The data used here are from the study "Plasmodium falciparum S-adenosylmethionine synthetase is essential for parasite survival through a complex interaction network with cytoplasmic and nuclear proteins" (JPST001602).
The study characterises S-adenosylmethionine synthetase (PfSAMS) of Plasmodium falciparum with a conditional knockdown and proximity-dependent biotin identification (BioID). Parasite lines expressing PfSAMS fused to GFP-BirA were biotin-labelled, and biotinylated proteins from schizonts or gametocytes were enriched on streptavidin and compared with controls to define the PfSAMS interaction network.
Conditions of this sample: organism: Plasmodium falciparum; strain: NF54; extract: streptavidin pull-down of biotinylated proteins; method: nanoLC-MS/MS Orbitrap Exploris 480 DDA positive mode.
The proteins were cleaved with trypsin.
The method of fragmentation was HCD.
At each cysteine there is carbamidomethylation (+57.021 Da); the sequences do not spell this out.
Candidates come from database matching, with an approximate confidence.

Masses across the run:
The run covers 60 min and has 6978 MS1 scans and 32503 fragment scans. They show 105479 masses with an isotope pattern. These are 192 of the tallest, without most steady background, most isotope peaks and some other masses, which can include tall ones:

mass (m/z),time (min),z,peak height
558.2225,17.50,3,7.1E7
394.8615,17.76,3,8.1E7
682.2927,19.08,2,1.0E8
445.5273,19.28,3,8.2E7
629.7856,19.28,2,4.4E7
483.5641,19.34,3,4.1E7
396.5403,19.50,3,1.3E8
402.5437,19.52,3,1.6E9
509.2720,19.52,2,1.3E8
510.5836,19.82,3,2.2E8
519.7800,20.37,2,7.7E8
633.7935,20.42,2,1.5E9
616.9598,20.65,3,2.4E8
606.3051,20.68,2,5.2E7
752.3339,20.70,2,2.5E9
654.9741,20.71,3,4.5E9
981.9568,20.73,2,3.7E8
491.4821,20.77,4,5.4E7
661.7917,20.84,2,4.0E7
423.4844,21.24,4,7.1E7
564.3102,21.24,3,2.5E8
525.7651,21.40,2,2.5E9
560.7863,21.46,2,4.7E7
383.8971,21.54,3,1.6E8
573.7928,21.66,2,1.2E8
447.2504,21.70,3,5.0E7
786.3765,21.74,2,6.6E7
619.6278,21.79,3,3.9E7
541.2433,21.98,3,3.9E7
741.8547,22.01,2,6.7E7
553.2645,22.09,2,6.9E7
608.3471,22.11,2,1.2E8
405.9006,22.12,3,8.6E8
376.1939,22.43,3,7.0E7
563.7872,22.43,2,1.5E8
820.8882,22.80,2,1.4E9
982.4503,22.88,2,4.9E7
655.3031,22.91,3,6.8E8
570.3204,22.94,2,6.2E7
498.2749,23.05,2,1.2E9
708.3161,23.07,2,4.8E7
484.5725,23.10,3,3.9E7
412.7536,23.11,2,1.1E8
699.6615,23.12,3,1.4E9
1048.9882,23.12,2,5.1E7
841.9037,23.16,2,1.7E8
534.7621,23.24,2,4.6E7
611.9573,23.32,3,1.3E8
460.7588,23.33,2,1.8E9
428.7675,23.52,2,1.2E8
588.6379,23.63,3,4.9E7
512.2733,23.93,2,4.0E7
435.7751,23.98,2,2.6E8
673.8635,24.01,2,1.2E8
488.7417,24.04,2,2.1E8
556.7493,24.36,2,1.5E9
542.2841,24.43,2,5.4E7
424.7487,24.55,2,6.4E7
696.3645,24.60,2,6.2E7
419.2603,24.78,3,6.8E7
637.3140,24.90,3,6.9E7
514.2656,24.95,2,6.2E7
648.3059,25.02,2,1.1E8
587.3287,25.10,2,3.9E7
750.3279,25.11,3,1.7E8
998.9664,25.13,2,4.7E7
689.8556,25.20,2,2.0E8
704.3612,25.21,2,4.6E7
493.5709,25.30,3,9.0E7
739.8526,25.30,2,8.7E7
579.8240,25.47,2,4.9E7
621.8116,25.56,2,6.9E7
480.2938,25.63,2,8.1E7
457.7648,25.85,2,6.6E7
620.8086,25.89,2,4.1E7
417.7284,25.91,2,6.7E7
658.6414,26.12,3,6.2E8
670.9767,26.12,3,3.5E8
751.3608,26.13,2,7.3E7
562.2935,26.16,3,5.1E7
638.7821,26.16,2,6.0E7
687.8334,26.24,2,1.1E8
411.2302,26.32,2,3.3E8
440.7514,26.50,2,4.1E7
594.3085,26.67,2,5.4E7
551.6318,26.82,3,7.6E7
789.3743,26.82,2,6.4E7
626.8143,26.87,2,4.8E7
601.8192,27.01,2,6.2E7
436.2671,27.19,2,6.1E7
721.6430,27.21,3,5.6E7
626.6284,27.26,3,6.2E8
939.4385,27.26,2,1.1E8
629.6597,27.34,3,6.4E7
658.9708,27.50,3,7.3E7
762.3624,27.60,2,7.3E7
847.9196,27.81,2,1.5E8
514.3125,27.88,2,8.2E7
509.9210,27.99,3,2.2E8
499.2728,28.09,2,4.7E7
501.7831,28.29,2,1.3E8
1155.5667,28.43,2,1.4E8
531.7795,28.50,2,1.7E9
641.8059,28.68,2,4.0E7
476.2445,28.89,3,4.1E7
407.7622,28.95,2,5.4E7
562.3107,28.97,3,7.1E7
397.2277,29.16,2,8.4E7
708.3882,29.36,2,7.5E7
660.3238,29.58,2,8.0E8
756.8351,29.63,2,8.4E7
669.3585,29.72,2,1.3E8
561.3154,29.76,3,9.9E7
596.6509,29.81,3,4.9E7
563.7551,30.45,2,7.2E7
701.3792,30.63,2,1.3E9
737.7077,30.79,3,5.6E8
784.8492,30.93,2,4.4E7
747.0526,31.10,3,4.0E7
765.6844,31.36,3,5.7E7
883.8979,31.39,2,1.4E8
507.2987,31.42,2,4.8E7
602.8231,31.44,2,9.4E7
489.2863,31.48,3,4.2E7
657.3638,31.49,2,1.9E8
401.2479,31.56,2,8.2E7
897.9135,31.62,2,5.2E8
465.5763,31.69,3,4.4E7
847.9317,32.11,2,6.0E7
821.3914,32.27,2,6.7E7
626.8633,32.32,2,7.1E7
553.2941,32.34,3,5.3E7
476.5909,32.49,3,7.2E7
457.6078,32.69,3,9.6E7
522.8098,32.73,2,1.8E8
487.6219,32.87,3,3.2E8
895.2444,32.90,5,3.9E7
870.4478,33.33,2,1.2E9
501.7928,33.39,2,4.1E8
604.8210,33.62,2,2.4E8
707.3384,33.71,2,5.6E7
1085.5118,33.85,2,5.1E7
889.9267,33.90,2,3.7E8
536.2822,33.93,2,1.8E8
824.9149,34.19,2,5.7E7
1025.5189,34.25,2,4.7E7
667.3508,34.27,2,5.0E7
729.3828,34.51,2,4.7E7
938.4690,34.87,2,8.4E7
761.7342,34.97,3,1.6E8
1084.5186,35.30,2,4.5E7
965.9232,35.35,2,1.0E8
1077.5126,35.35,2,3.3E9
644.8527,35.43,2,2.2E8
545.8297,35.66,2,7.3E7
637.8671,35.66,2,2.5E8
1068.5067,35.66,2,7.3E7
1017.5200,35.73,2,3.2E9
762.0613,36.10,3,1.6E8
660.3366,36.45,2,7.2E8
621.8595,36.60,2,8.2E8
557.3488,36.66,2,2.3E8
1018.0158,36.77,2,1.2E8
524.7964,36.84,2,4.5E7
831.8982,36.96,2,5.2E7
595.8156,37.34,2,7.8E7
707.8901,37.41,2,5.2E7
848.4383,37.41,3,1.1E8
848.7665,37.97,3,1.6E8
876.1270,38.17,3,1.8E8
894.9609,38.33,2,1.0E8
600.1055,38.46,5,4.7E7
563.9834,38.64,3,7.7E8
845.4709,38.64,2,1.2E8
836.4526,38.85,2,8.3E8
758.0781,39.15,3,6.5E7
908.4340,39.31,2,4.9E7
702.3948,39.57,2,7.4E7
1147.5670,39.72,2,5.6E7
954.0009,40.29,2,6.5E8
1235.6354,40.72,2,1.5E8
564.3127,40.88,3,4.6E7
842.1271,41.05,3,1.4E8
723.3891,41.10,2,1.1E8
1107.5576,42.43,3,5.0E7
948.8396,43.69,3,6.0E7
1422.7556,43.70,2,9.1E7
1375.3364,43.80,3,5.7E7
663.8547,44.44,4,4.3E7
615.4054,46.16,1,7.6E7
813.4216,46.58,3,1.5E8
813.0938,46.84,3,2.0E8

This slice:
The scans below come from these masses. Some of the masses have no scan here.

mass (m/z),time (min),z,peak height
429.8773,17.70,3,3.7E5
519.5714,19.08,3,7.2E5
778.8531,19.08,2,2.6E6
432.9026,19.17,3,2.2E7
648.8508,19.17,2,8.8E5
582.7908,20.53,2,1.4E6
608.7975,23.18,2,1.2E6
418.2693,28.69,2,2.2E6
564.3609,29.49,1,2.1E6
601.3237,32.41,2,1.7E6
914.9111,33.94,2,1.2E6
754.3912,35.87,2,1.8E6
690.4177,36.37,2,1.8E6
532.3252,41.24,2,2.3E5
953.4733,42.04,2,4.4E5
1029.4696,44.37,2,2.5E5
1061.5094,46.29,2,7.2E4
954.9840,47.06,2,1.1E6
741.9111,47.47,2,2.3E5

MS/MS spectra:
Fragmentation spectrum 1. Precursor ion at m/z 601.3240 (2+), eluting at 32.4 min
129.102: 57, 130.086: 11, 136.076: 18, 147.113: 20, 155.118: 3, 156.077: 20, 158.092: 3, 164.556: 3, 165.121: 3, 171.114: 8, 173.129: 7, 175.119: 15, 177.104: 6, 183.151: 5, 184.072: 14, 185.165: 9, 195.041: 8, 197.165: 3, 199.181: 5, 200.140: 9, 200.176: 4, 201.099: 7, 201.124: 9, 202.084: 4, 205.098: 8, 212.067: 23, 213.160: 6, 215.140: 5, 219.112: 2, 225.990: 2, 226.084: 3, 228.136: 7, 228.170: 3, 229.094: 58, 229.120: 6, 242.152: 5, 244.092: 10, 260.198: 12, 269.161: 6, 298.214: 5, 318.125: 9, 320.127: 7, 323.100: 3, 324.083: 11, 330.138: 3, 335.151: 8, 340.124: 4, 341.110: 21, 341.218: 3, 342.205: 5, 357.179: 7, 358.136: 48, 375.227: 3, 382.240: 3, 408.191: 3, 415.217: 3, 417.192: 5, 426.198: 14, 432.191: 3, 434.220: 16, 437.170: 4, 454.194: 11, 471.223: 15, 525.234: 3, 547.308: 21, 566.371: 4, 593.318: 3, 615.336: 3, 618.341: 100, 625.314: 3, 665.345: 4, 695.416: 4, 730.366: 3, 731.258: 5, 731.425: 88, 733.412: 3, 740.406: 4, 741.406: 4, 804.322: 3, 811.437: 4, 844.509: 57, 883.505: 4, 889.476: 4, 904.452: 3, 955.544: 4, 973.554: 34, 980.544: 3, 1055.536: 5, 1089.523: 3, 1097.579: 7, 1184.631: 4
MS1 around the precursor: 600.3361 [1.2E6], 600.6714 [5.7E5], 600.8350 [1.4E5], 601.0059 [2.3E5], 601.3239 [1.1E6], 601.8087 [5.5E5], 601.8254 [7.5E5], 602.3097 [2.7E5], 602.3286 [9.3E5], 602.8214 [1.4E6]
Match: NNELIALVCR [99%]
Explained peaks: 158.092 -> y1-NH3, 175.119 -> y1, 185.165 -> internal LV-CO, 201.099 -> a2, 212.067 -> b2-NH3, 213.160 -> internal LV, 226.084 -> internal NE-H2O, 229.094 -> b2, 244.092 -> internal NE, 298.214 -> internal LIA, 318.125 -> y2-NH3, 330.138 -> a3, 335.151 -> y2, 340.124 -> b3-H2O, 341.110 -> b3-NH3, 357.179 -> internal NEL, 358.136 -> b3, 417.192 -> y3-NH3, 434.220 -> y3, 454.194 -> b4-NH3, 471.223 -> b4, 547.308 -> y4, 618.341 -> y5, 731.425 -> y6, 844.509 -> y7, 955.544 -> y8-H2O, 973.554 -> y8

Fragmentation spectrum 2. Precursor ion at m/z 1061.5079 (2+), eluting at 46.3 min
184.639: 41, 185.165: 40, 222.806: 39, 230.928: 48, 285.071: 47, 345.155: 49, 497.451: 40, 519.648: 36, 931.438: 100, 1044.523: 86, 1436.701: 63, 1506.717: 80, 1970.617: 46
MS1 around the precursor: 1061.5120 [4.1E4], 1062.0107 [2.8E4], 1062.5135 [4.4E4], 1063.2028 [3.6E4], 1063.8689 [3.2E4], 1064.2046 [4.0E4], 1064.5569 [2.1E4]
Match: IVENCADYIIFEFMTTR [60%]
Explained peaks: 185.165 -> a2, 931.438 -> y7, 1044.523 -> y8, 1506.717 -> y12

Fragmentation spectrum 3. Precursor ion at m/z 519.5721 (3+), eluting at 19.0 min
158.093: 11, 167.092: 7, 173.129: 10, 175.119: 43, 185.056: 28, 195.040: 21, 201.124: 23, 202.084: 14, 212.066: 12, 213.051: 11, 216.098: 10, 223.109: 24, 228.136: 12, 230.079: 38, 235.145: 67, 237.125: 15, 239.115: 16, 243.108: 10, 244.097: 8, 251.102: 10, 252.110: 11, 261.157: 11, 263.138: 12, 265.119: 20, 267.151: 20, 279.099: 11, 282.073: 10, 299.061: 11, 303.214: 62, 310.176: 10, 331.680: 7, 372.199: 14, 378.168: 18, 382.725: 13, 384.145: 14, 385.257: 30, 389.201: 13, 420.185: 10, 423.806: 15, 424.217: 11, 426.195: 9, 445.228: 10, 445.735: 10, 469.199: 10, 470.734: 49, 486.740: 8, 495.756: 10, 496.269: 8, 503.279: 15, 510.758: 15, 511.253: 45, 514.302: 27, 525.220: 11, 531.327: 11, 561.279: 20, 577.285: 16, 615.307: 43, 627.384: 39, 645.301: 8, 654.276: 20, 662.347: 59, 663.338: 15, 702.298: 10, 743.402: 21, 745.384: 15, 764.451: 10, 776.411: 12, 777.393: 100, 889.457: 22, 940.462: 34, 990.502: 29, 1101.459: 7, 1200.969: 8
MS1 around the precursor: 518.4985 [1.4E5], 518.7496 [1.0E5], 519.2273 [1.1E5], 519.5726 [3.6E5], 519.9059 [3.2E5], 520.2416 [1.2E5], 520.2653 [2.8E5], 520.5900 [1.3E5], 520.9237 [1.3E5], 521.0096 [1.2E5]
Match: DNSSYTNITHNYK [99%]
Explained peaks: 202.084 -> a2, 212.066 -> b2-H2O, 213.051 -> b2-NH3, 230.079 -> b2, 310.176 -> y2, 424.217 -> y3, 445.228 -> y7++, 486.740 -> y8-H2O++, 495.756 -> y8++, 561.279 -> y4, 577.285 -> y9++, 645.301 -> y5-NH3, 889.457 -> y7, 990.502 -> y8
Probably mixed in: VYDMIDKR (2+, m/z 520.27): 175.119 -> y1, 263.138 -> b2, 303.214 -> y2, 378.168 -> b3, 531.327 -> y4, 777.393 -> y6, 940.462 -> y7

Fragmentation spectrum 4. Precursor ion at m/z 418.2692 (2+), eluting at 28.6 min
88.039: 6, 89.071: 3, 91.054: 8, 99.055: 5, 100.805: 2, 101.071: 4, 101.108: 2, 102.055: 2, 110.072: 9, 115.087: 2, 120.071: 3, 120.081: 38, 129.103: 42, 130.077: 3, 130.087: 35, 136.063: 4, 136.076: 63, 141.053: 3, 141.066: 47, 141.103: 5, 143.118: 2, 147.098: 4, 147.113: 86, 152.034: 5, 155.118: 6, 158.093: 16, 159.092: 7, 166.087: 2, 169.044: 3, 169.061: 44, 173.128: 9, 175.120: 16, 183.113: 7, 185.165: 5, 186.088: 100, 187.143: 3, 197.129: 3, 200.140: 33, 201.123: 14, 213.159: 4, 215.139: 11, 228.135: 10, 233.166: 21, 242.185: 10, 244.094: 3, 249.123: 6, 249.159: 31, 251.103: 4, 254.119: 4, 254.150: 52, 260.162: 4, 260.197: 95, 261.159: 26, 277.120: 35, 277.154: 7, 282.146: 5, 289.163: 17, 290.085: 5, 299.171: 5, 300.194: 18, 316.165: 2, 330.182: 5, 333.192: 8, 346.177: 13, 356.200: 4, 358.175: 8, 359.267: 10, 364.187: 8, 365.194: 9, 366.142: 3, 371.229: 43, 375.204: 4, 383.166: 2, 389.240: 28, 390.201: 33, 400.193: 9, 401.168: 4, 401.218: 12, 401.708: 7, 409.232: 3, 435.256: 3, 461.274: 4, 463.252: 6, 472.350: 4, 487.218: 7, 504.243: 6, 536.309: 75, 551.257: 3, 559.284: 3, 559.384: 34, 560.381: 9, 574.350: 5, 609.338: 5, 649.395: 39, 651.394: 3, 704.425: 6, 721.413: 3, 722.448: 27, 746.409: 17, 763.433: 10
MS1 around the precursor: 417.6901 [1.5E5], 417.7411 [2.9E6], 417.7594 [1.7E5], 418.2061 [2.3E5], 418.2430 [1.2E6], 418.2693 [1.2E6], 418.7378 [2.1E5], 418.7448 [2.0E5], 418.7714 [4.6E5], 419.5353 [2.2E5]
Match: IYSIVLK [99%]
Explained peaks: 101.108 -> K immonium, 129.103 -> y1-H2O, 130.087 -> y1-NH3, 136.076 -> Y immonium, 147.113 -> y1, 242.185 -> y2-H2O, 249.159 -> a2, 260.197 -> y2, 277.154 -> b2, 300.194 -> internal SIV, 346.177 -> b3-H2O, 359.267 -> y3, 364.187 -> b3, 472.350 -> y4, 559.384 -> y5, 722.448 -> y6

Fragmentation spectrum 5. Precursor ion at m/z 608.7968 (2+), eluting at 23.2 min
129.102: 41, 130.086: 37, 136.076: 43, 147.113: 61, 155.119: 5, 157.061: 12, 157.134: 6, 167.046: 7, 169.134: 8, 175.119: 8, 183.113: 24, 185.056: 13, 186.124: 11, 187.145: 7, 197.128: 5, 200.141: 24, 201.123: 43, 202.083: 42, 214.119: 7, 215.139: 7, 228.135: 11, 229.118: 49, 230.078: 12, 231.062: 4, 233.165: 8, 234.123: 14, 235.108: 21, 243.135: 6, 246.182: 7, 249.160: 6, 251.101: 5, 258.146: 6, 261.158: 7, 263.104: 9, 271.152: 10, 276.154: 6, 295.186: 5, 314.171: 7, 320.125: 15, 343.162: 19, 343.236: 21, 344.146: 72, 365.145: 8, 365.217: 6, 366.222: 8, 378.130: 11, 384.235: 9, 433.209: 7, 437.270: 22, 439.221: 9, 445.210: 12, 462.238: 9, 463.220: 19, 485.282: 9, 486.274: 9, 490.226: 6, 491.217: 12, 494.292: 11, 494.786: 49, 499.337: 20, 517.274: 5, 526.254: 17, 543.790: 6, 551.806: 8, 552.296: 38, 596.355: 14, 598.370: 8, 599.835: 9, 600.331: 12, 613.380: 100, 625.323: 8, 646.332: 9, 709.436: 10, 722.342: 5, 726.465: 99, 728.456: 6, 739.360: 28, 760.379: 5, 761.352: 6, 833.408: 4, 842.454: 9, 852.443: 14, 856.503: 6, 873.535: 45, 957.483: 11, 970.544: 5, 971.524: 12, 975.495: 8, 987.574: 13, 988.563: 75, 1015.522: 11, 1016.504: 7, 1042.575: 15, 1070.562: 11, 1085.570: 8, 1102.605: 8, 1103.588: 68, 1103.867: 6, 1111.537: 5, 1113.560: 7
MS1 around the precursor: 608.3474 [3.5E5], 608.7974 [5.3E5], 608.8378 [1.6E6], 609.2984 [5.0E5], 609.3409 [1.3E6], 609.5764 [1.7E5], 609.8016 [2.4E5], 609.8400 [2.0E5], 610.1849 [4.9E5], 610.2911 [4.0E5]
Match: SNYLNVSYEK [99%]
Explained peaks: 129.102 -> y1-H2O, 130.086 -> y1-NH3, 136.076 -> Y immonium, 147.113 -> y1, 185.056 -> b2-NH3, 202.083 -> b2, 258.146 -> y2-H2O, 276.154 -> y2, 365.145 -> b3, 439.221 -> y3, 526.254 -> y4, 625.323 -> y5, 722.342 -> y6-NH3, 739.360 -> y6, 761.352 -> b7-NH3, 852.443 -> y7, 1015.522 -> y8, 1111.537 -> y9-H2O

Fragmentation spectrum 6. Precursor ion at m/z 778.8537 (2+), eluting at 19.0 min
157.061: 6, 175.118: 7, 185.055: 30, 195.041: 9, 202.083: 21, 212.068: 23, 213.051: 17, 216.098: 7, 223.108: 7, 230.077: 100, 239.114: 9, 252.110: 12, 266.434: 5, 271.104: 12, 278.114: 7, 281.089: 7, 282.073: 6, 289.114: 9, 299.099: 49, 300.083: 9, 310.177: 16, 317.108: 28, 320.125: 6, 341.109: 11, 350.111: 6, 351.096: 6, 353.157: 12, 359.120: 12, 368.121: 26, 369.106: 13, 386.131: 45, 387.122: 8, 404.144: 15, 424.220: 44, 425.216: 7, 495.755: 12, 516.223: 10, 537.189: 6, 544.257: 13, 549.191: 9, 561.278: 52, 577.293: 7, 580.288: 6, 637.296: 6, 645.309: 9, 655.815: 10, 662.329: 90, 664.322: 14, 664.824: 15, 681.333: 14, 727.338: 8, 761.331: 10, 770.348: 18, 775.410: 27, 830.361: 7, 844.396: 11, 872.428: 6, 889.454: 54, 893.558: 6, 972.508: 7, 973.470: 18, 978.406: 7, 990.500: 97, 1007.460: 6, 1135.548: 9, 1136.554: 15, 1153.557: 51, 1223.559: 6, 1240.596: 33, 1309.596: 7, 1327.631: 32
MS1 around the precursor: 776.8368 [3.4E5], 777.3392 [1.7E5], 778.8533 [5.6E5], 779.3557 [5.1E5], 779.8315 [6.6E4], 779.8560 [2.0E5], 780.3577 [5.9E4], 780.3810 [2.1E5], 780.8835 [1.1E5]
Same neutral mass as scan 3, at another charge and at about the same time. Shared peaks include scan 3's b2, y2, y3, y4, y7, y8, y8++ and y9++.
Match: DNSSYTNITHNYK [99%]
Explained peaks: 202.083 -> a2, 212.068 -> b2-H2O, 213.051 -> b2-NH3, 216.098 -> internal TN, 230.077 -> b2, 239.114 -> internal TH, 252.110 -> internal HN, 278.114 -> internal NY, 289.114 -> a3, 299.099 -> b3-H2O, 300.083 -> b3-NH3, 310.177 -> y2, 317.108 -> b3, 353.157 -> internal THN, 386.131 -> b4-H2O, 404.144 -> b4, 424.220 -> y3, 495.755 -> y8++, 516.223 -> internal THNY, 544.257 -> y4-NH3, 549.191 -> b5-H2O, 561.278 -> y4, 577.293 -> y9++, 645.309 -> y5-NH3, 655.815 -> y11-NH3++, 662.329 -> y5, 664.322 -> y11++, 664.824 -> y11++ 13C, 770.348 -> precursor-NH3++, 775.410 -> y6, 872.428 -> y7-NH3, 889.454 -> y7, 973.470 -> y8-NH3, 978.406 -> b9-H2O, 990.500 -> y8, 1135.548 -> y9-H2O, 1136.554 -> y9-NH3, 1153.557 -> y9, 1223.559 -> y10-NH3, 1240.596 -> y10, 1327.631 -> y11

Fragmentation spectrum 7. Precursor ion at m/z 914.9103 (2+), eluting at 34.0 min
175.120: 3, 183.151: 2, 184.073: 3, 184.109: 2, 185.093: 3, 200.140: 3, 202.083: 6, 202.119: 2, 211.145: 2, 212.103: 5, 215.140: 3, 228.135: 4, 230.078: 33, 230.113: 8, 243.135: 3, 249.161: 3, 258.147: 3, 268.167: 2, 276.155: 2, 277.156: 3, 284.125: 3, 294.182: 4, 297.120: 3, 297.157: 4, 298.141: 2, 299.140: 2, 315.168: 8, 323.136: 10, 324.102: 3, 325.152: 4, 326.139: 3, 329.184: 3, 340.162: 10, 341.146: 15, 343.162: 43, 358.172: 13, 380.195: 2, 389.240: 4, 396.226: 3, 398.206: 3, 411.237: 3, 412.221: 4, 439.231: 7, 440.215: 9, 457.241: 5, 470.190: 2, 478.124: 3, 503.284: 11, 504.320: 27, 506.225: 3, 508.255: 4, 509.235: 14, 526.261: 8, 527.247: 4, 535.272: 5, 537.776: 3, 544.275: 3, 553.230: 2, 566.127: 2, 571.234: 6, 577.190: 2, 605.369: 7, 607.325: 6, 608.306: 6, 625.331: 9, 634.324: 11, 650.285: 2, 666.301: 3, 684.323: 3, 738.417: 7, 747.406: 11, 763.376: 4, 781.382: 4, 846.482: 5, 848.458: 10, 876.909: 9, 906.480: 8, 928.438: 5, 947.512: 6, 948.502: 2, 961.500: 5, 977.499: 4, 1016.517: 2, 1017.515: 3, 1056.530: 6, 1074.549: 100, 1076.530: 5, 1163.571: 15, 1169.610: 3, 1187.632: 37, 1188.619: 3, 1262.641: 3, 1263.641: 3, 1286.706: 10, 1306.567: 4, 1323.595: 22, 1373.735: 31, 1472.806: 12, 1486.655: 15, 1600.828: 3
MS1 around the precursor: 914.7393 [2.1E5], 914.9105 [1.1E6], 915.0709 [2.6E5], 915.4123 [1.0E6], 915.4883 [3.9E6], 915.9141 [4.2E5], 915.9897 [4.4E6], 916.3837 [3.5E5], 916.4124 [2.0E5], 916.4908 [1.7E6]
Match: NDLYCSDDVLMNLEK [99%]
Explained peaks: 202.083 -> a2, 230.078 -> b2, 258.147 -> y2-H2O, 276.155 -> y2, 315.168 -> a3, 325.152 -> b3-H2O, 343.162 -> b3, 389.240 -> y3, 478.124 -> internal CSDD, 503.284 -> y4, 506.225 -> b4, 634.324 -> y5, 747.406 -> y6, 846.482 -> y7, 961.500 -> y8, 1076.530 -> y9, 1163.571 -> y10, 1306.567 -> y11-NH3, 1323.595 -> y11, 1486.655 -> y12

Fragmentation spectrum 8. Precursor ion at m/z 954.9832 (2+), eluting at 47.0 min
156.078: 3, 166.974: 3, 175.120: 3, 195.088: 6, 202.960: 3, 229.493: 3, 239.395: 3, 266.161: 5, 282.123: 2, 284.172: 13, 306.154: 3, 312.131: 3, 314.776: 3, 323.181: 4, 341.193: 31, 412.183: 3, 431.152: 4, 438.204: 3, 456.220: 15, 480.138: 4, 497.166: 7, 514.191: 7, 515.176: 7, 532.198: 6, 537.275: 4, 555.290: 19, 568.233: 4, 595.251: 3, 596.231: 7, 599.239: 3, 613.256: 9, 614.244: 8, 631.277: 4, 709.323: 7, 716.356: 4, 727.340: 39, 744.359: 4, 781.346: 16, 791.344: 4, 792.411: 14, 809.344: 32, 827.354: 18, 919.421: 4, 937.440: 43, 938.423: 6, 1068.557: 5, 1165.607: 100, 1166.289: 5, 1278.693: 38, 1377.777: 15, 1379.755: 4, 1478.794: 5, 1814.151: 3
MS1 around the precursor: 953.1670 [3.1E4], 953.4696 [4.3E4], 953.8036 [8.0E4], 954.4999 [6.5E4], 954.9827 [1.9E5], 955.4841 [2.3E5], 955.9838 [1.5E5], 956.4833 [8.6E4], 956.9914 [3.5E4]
Match: NSN(+0.98)NTVLPYLPMLFER [40%]; alternatively NSNN(+0.98)TVLPYLPMLFER [35%]; alternatively N(+0.98)SNNTVLPYLPMLFER [15%]
Explained peaks for the leading candidate: 175.120 -> y1, 431.152 -> b4, 514.191 -> b5-H2O, 515.176 -> b5-NH3, 532.198 -> b5, 613.256 -> b6-H2O, 614.244 -> b6-NH3, 631.277 -> b6, 716.356 -> a7, 727.340 -> b7-NH3, 744.359 -> b7, 792.411 -> y6, 1068.557 -> y8, 1165.607 -> y9, 1278.693 -> y10, 1377.777 -> y11, 1478.794 -> y12

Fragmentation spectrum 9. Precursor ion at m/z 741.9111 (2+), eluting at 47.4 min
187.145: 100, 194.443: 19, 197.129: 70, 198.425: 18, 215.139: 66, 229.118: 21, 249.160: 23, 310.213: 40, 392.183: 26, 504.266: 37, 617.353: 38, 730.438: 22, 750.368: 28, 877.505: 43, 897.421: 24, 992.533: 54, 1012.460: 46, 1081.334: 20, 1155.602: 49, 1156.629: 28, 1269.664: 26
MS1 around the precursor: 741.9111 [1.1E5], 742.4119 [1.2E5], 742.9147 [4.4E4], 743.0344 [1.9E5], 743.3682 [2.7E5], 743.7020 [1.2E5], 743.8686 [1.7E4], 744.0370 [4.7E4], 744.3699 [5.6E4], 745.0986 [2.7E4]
Match: ITLYDFIIDEIK [99%]
Explained peaks: 187.145 -> a2, 197.129 -> b2-H2O, 215.139 -> b2, 229.118 -> internal ID, 310.213 -> b3-H2O, 392.183 -> internal LYD, 504.266 -> y4, 617.353 -> y5, 730.438 -> y6, 877.505 -> y7, 992.533 -> y8, 1155.602 -> y9

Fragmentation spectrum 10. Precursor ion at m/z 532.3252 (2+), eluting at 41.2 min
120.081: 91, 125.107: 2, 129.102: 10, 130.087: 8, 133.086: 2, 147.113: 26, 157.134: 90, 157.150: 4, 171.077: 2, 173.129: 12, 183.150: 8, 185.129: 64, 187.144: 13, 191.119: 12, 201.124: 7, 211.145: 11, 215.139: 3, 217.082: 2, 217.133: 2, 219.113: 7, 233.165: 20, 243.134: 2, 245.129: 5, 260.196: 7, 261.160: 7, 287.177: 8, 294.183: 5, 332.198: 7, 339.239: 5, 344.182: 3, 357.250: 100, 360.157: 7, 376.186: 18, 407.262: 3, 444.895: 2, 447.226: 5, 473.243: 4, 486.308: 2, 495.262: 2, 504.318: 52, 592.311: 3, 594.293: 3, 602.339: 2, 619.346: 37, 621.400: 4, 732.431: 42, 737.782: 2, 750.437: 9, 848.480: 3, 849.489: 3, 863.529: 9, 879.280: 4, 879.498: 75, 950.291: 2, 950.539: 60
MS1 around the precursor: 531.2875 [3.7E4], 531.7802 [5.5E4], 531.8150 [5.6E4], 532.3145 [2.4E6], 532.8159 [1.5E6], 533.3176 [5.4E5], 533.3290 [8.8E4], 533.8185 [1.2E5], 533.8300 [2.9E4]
Match: LSLETLLFK [99%]
Explained peaks: 120.081 -> F immonium, 129.102 -> y1-H2O, 130.087 -> y1-NH3, 147.113 -> y1, 173.129 -> a2, 201.124 -> b2, 294.183 -> y2, 344.182 -> internal LET, 407.262 -> y3, 621.400 -> y5, 732.431 -> y6-H2O, 750.437 -> y6, 863.529 -> y7

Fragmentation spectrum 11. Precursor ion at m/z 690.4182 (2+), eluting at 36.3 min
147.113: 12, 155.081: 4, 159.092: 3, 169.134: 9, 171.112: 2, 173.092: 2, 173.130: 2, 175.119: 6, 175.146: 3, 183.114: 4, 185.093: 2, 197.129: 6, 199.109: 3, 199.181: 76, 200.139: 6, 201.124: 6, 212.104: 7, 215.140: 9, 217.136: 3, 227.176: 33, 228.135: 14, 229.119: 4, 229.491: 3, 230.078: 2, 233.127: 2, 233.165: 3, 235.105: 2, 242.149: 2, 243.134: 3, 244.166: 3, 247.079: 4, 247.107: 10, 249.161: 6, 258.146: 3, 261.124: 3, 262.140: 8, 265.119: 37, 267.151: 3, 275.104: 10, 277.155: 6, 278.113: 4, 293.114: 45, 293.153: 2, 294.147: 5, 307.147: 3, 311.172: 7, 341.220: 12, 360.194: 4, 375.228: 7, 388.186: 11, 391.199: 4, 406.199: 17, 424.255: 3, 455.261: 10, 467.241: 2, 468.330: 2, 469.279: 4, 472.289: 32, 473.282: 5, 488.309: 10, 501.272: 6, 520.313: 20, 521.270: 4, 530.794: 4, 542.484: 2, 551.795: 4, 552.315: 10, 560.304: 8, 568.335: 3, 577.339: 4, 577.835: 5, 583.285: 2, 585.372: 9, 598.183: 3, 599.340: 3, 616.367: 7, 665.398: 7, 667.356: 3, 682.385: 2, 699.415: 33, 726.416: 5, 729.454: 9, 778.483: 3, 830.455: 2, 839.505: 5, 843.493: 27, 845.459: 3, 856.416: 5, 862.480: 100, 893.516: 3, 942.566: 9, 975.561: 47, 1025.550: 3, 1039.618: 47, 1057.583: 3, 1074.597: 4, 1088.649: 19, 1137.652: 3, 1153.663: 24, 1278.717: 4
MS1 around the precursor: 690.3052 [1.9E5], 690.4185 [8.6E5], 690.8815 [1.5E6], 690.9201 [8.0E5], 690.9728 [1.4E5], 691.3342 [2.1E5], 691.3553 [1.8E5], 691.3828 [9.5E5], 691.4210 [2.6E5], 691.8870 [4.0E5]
Match: IINPVNLQILDK [99%]
Explained peaks: 147.113 -> y1, 199.181 -> a2, 227.176 -> b2, 262.140 -> y2, 311.172 -> internal NPV, 341.220 -> b3, 375.228 -> y3, 424.255 -> internal INPV, 455.261 -> internal VNLQ, 469.279 -> internal NLQI, 488.309 -> y4, 520.313 -> y9++, 552.315 -> internal PVNLQ, 568.335 -> y10-H2O++, 577.339 -> y10++, 599.340 -> y5-NH3, 616.367 -> y5, 665.398 -> internal PVNLQI, 729.454 -> y6, 843.493 -> y7, 942.566 -> y8, 1039.618 -> y9, 1153.663 -> y10

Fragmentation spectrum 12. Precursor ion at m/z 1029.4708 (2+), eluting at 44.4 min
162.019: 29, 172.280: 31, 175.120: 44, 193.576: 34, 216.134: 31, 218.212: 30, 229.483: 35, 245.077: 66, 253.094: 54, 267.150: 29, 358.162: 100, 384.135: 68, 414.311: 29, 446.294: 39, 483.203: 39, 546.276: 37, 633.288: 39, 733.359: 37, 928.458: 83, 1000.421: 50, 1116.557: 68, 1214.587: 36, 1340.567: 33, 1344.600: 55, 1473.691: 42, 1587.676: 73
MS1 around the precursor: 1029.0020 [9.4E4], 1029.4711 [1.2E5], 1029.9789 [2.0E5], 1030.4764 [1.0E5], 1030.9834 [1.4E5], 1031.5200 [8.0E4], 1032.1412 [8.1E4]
Match: not identified

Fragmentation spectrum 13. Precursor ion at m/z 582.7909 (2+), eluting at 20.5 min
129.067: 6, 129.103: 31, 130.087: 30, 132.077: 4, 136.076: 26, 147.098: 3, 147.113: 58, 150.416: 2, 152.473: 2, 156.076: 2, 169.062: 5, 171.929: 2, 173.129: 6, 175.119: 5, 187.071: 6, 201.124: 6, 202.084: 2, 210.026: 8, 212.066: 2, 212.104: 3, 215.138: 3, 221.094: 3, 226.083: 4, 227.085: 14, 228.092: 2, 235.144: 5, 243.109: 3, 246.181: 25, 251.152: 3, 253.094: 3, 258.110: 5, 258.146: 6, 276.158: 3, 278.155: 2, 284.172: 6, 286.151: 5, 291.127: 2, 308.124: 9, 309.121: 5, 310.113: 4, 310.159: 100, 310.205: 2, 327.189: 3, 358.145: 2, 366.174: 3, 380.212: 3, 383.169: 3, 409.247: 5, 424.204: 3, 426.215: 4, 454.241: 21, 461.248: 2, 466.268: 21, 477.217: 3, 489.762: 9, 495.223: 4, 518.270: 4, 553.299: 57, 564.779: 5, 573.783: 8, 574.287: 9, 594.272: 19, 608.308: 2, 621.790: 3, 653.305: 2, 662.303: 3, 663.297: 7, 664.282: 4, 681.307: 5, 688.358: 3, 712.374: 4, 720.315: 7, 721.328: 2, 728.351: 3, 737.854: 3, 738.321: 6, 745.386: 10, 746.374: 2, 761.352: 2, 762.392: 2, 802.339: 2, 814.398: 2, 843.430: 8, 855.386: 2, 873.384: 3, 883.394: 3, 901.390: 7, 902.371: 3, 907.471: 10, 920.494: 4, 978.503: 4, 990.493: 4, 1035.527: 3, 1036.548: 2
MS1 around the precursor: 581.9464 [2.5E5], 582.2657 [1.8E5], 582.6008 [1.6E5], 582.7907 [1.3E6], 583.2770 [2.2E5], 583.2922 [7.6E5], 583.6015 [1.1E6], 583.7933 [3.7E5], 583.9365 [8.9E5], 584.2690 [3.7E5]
Match: EGAK(+226.08)SGYVK [90%]
Explained peaks: 129.067 -> internal GA, 129.103 -> y1-H2O, 130.087 -> y1-NH3, 136.076 -> Y immonium, 147.113 -> y1, 169.062 -> b2-H2O, 187.071 -> b2, 221.094 -> internal GY, 246.181 -> y2, 258.110 -> b3, 308.124 -> internal SGY, 409.247 -> y3, 426.215 -> internal AK(+226.08), 454.241 -> y6++, 466.268 -> y4, 489.762 -> y7++, 518.270 -> y8++, 553.299 -> y5, 573.783 -> precursor-H2O++, 574.287 -> precursor-NH3++, 594.272 -> b4-H2O, 681.307 -> b5-H2O, 738.321 -> b6-H2O, 901.390 -> b7-H2O, 902.371 -> b7-NH3, 907.471 -> y6, 978.503 -> y7, 1035.527 -> y8

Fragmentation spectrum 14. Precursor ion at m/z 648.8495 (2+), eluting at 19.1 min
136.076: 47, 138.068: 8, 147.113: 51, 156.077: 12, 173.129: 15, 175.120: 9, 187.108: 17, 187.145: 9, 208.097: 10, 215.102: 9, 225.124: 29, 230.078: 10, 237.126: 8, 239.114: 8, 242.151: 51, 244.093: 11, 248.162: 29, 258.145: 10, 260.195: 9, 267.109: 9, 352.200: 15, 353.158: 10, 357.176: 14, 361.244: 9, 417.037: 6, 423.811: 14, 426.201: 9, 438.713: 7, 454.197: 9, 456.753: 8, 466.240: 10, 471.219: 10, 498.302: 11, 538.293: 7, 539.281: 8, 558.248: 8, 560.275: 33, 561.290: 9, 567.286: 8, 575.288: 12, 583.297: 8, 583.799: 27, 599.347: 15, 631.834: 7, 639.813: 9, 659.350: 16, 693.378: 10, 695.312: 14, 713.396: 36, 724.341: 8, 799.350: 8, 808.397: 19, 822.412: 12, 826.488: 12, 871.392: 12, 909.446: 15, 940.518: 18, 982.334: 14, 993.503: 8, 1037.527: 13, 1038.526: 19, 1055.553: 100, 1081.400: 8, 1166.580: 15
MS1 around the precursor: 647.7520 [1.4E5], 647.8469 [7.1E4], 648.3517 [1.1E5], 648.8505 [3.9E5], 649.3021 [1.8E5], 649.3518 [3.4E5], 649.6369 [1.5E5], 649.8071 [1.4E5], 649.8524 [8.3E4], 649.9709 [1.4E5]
Match: LQDNINTHLTK [99%]
Explained peaks: 147.113 -> y1, 225.124 -> b2-NH3, 230.078 -> internal DN, 239.114 -> internal TH, 242.151 -> b2, 244.093 -> internal QD, 248.162 -> y2, 352.200 -> internal THL, 353.158 -> internal NTH, 357.176 -> b3, 361.244 -> y3, 454.197 -> b4-NH3, 466.240 -> internal INTH, 471.219 -> b4, 498.302 -> y4, 567.286 -> b5-NH3, 583.297 -> y10-H2O++, 583.799 -> y10-NH3++, 599.347 -> y5, 713.396 -> y6, 826.488 -> y7, 940.518 -> y8, 1037.527 -> y9-H2O, 1038.526 -> y9-NH3, 1055.553 -> y9, 1166.580 -> y10-NH3

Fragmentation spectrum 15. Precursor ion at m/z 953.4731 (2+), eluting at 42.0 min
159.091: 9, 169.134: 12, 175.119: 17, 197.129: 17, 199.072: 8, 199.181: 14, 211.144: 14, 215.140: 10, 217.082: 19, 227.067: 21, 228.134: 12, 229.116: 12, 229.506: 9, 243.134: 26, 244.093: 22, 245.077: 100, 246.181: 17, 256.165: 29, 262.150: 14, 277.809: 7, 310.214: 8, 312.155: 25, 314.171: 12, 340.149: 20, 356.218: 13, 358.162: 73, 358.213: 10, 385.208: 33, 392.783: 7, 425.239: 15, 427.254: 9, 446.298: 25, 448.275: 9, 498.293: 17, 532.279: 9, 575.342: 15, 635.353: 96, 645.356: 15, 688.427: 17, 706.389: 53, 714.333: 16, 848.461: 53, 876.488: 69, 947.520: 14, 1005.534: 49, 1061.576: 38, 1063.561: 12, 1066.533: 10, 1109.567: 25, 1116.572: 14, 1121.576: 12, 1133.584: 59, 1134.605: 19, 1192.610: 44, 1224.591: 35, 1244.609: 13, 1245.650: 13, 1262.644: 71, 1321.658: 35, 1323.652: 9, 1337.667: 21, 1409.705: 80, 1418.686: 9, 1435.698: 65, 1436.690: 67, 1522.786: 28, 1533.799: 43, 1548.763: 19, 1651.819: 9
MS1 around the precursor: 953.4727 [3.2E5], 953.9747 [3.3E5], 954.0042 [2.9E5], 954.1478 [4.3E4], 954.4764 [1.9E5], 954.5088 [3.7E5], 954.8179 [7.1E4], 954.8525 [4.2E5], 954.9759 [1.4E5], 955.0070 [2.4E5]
Match: EDIINEMNVCIESIVK [99%]
Explained peaks: 217.082 -> a2, 227.067 -> b2-H2O, 245.077 -> b2, 246.181 -> y2, 340.149 -> b3-H2O, 358.162 -> b3, 446.298 -> y4, 575.342 -> y5, 688.427 -> y6, 714.333 -> b6, 848.461 -> y7, 947.520 -> y8, 1061.576 -> y9, 1192.610 -> y10, 1321.658 -> y11, 1435.698 -> y12, 1436.690 -> y12 13C
Probably mixed in: AALELFEQEGLAPYLSR (2+, m/z 954.00): 175.119 -> y1, 256.165 -> b3, 262.150 -> y2, 385.208 -> b4, 498.293 -> b5, 635.353 -> y5, 706.389 -> y6, 1005.534 -> y9, 1262.644 -> y11, 1409.705 -> y12, 1522.786 -> y13

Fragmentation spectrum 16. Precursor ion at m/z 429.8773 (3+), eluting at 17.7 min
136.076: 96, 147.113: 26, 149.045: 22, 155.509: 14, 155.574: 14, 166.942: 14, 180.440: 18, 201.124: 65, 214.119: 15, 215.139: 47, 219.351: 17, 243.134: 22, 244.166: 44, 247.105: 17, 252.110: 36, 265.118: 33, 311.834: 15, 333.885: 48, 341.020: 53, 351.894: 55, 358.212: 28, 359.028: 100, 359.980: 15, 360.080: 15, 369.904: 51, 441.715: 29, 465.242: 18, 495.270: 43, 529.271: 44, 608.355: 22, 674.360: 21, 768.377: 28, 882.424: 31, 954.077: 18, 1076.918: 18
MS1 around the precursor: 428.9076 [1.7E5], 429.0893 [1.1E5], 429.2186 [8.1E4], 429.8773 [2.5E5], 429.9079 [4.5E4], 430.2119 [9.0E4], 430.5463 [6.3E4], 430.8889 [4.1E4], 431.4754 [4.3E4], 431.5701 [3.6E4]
Match: LEYNCIHNPK [99%]
Explained peaks: 136.076 -> Y immonium, 147.113 -> y1, 215.139 -> a2, 243.134 -> b2, 244.166 -> y2, 358.212 -> y3, 441.715 -> y7++, 495.270 -> y4, 608.355 -> y5, 768.377 -> y6, 882.424 -> y7

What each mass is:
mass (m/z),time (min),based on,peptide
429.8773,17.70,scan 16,LEYNCIHNPK
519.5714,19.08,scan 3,DNSSYTNITHNYK
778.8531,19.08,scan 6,DNSSYTNITHNYK
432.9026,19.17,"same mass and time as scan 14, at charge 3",LQDNINTHLTK
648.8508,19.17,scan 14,LQDNINTHLTK
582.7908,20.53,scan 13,EGAK(+226.08)SGYVK
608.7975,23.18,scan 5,SNYLNVSYEK
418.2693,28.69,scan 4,IYSIVLK
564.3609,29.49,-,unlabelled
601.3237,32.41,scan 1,NNELIALVCR
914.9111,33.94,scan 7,NDLYCSDDVLMNLEK
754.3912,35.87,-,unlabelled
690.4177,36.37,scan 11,IINPVNLQILDK
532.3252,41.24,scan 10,LSLETLLFK
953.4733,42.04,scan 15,EDIINEMNVCIESIVK
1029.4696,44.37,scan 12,unlabelled
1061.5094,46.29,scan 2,IVENCADYIIFEFMTTR (uncertain)
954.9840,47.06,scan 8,NSN(+0.98)NTVLPYLPMLFER (site uncertain)
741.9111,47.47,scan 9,ITLYDFIIDEIK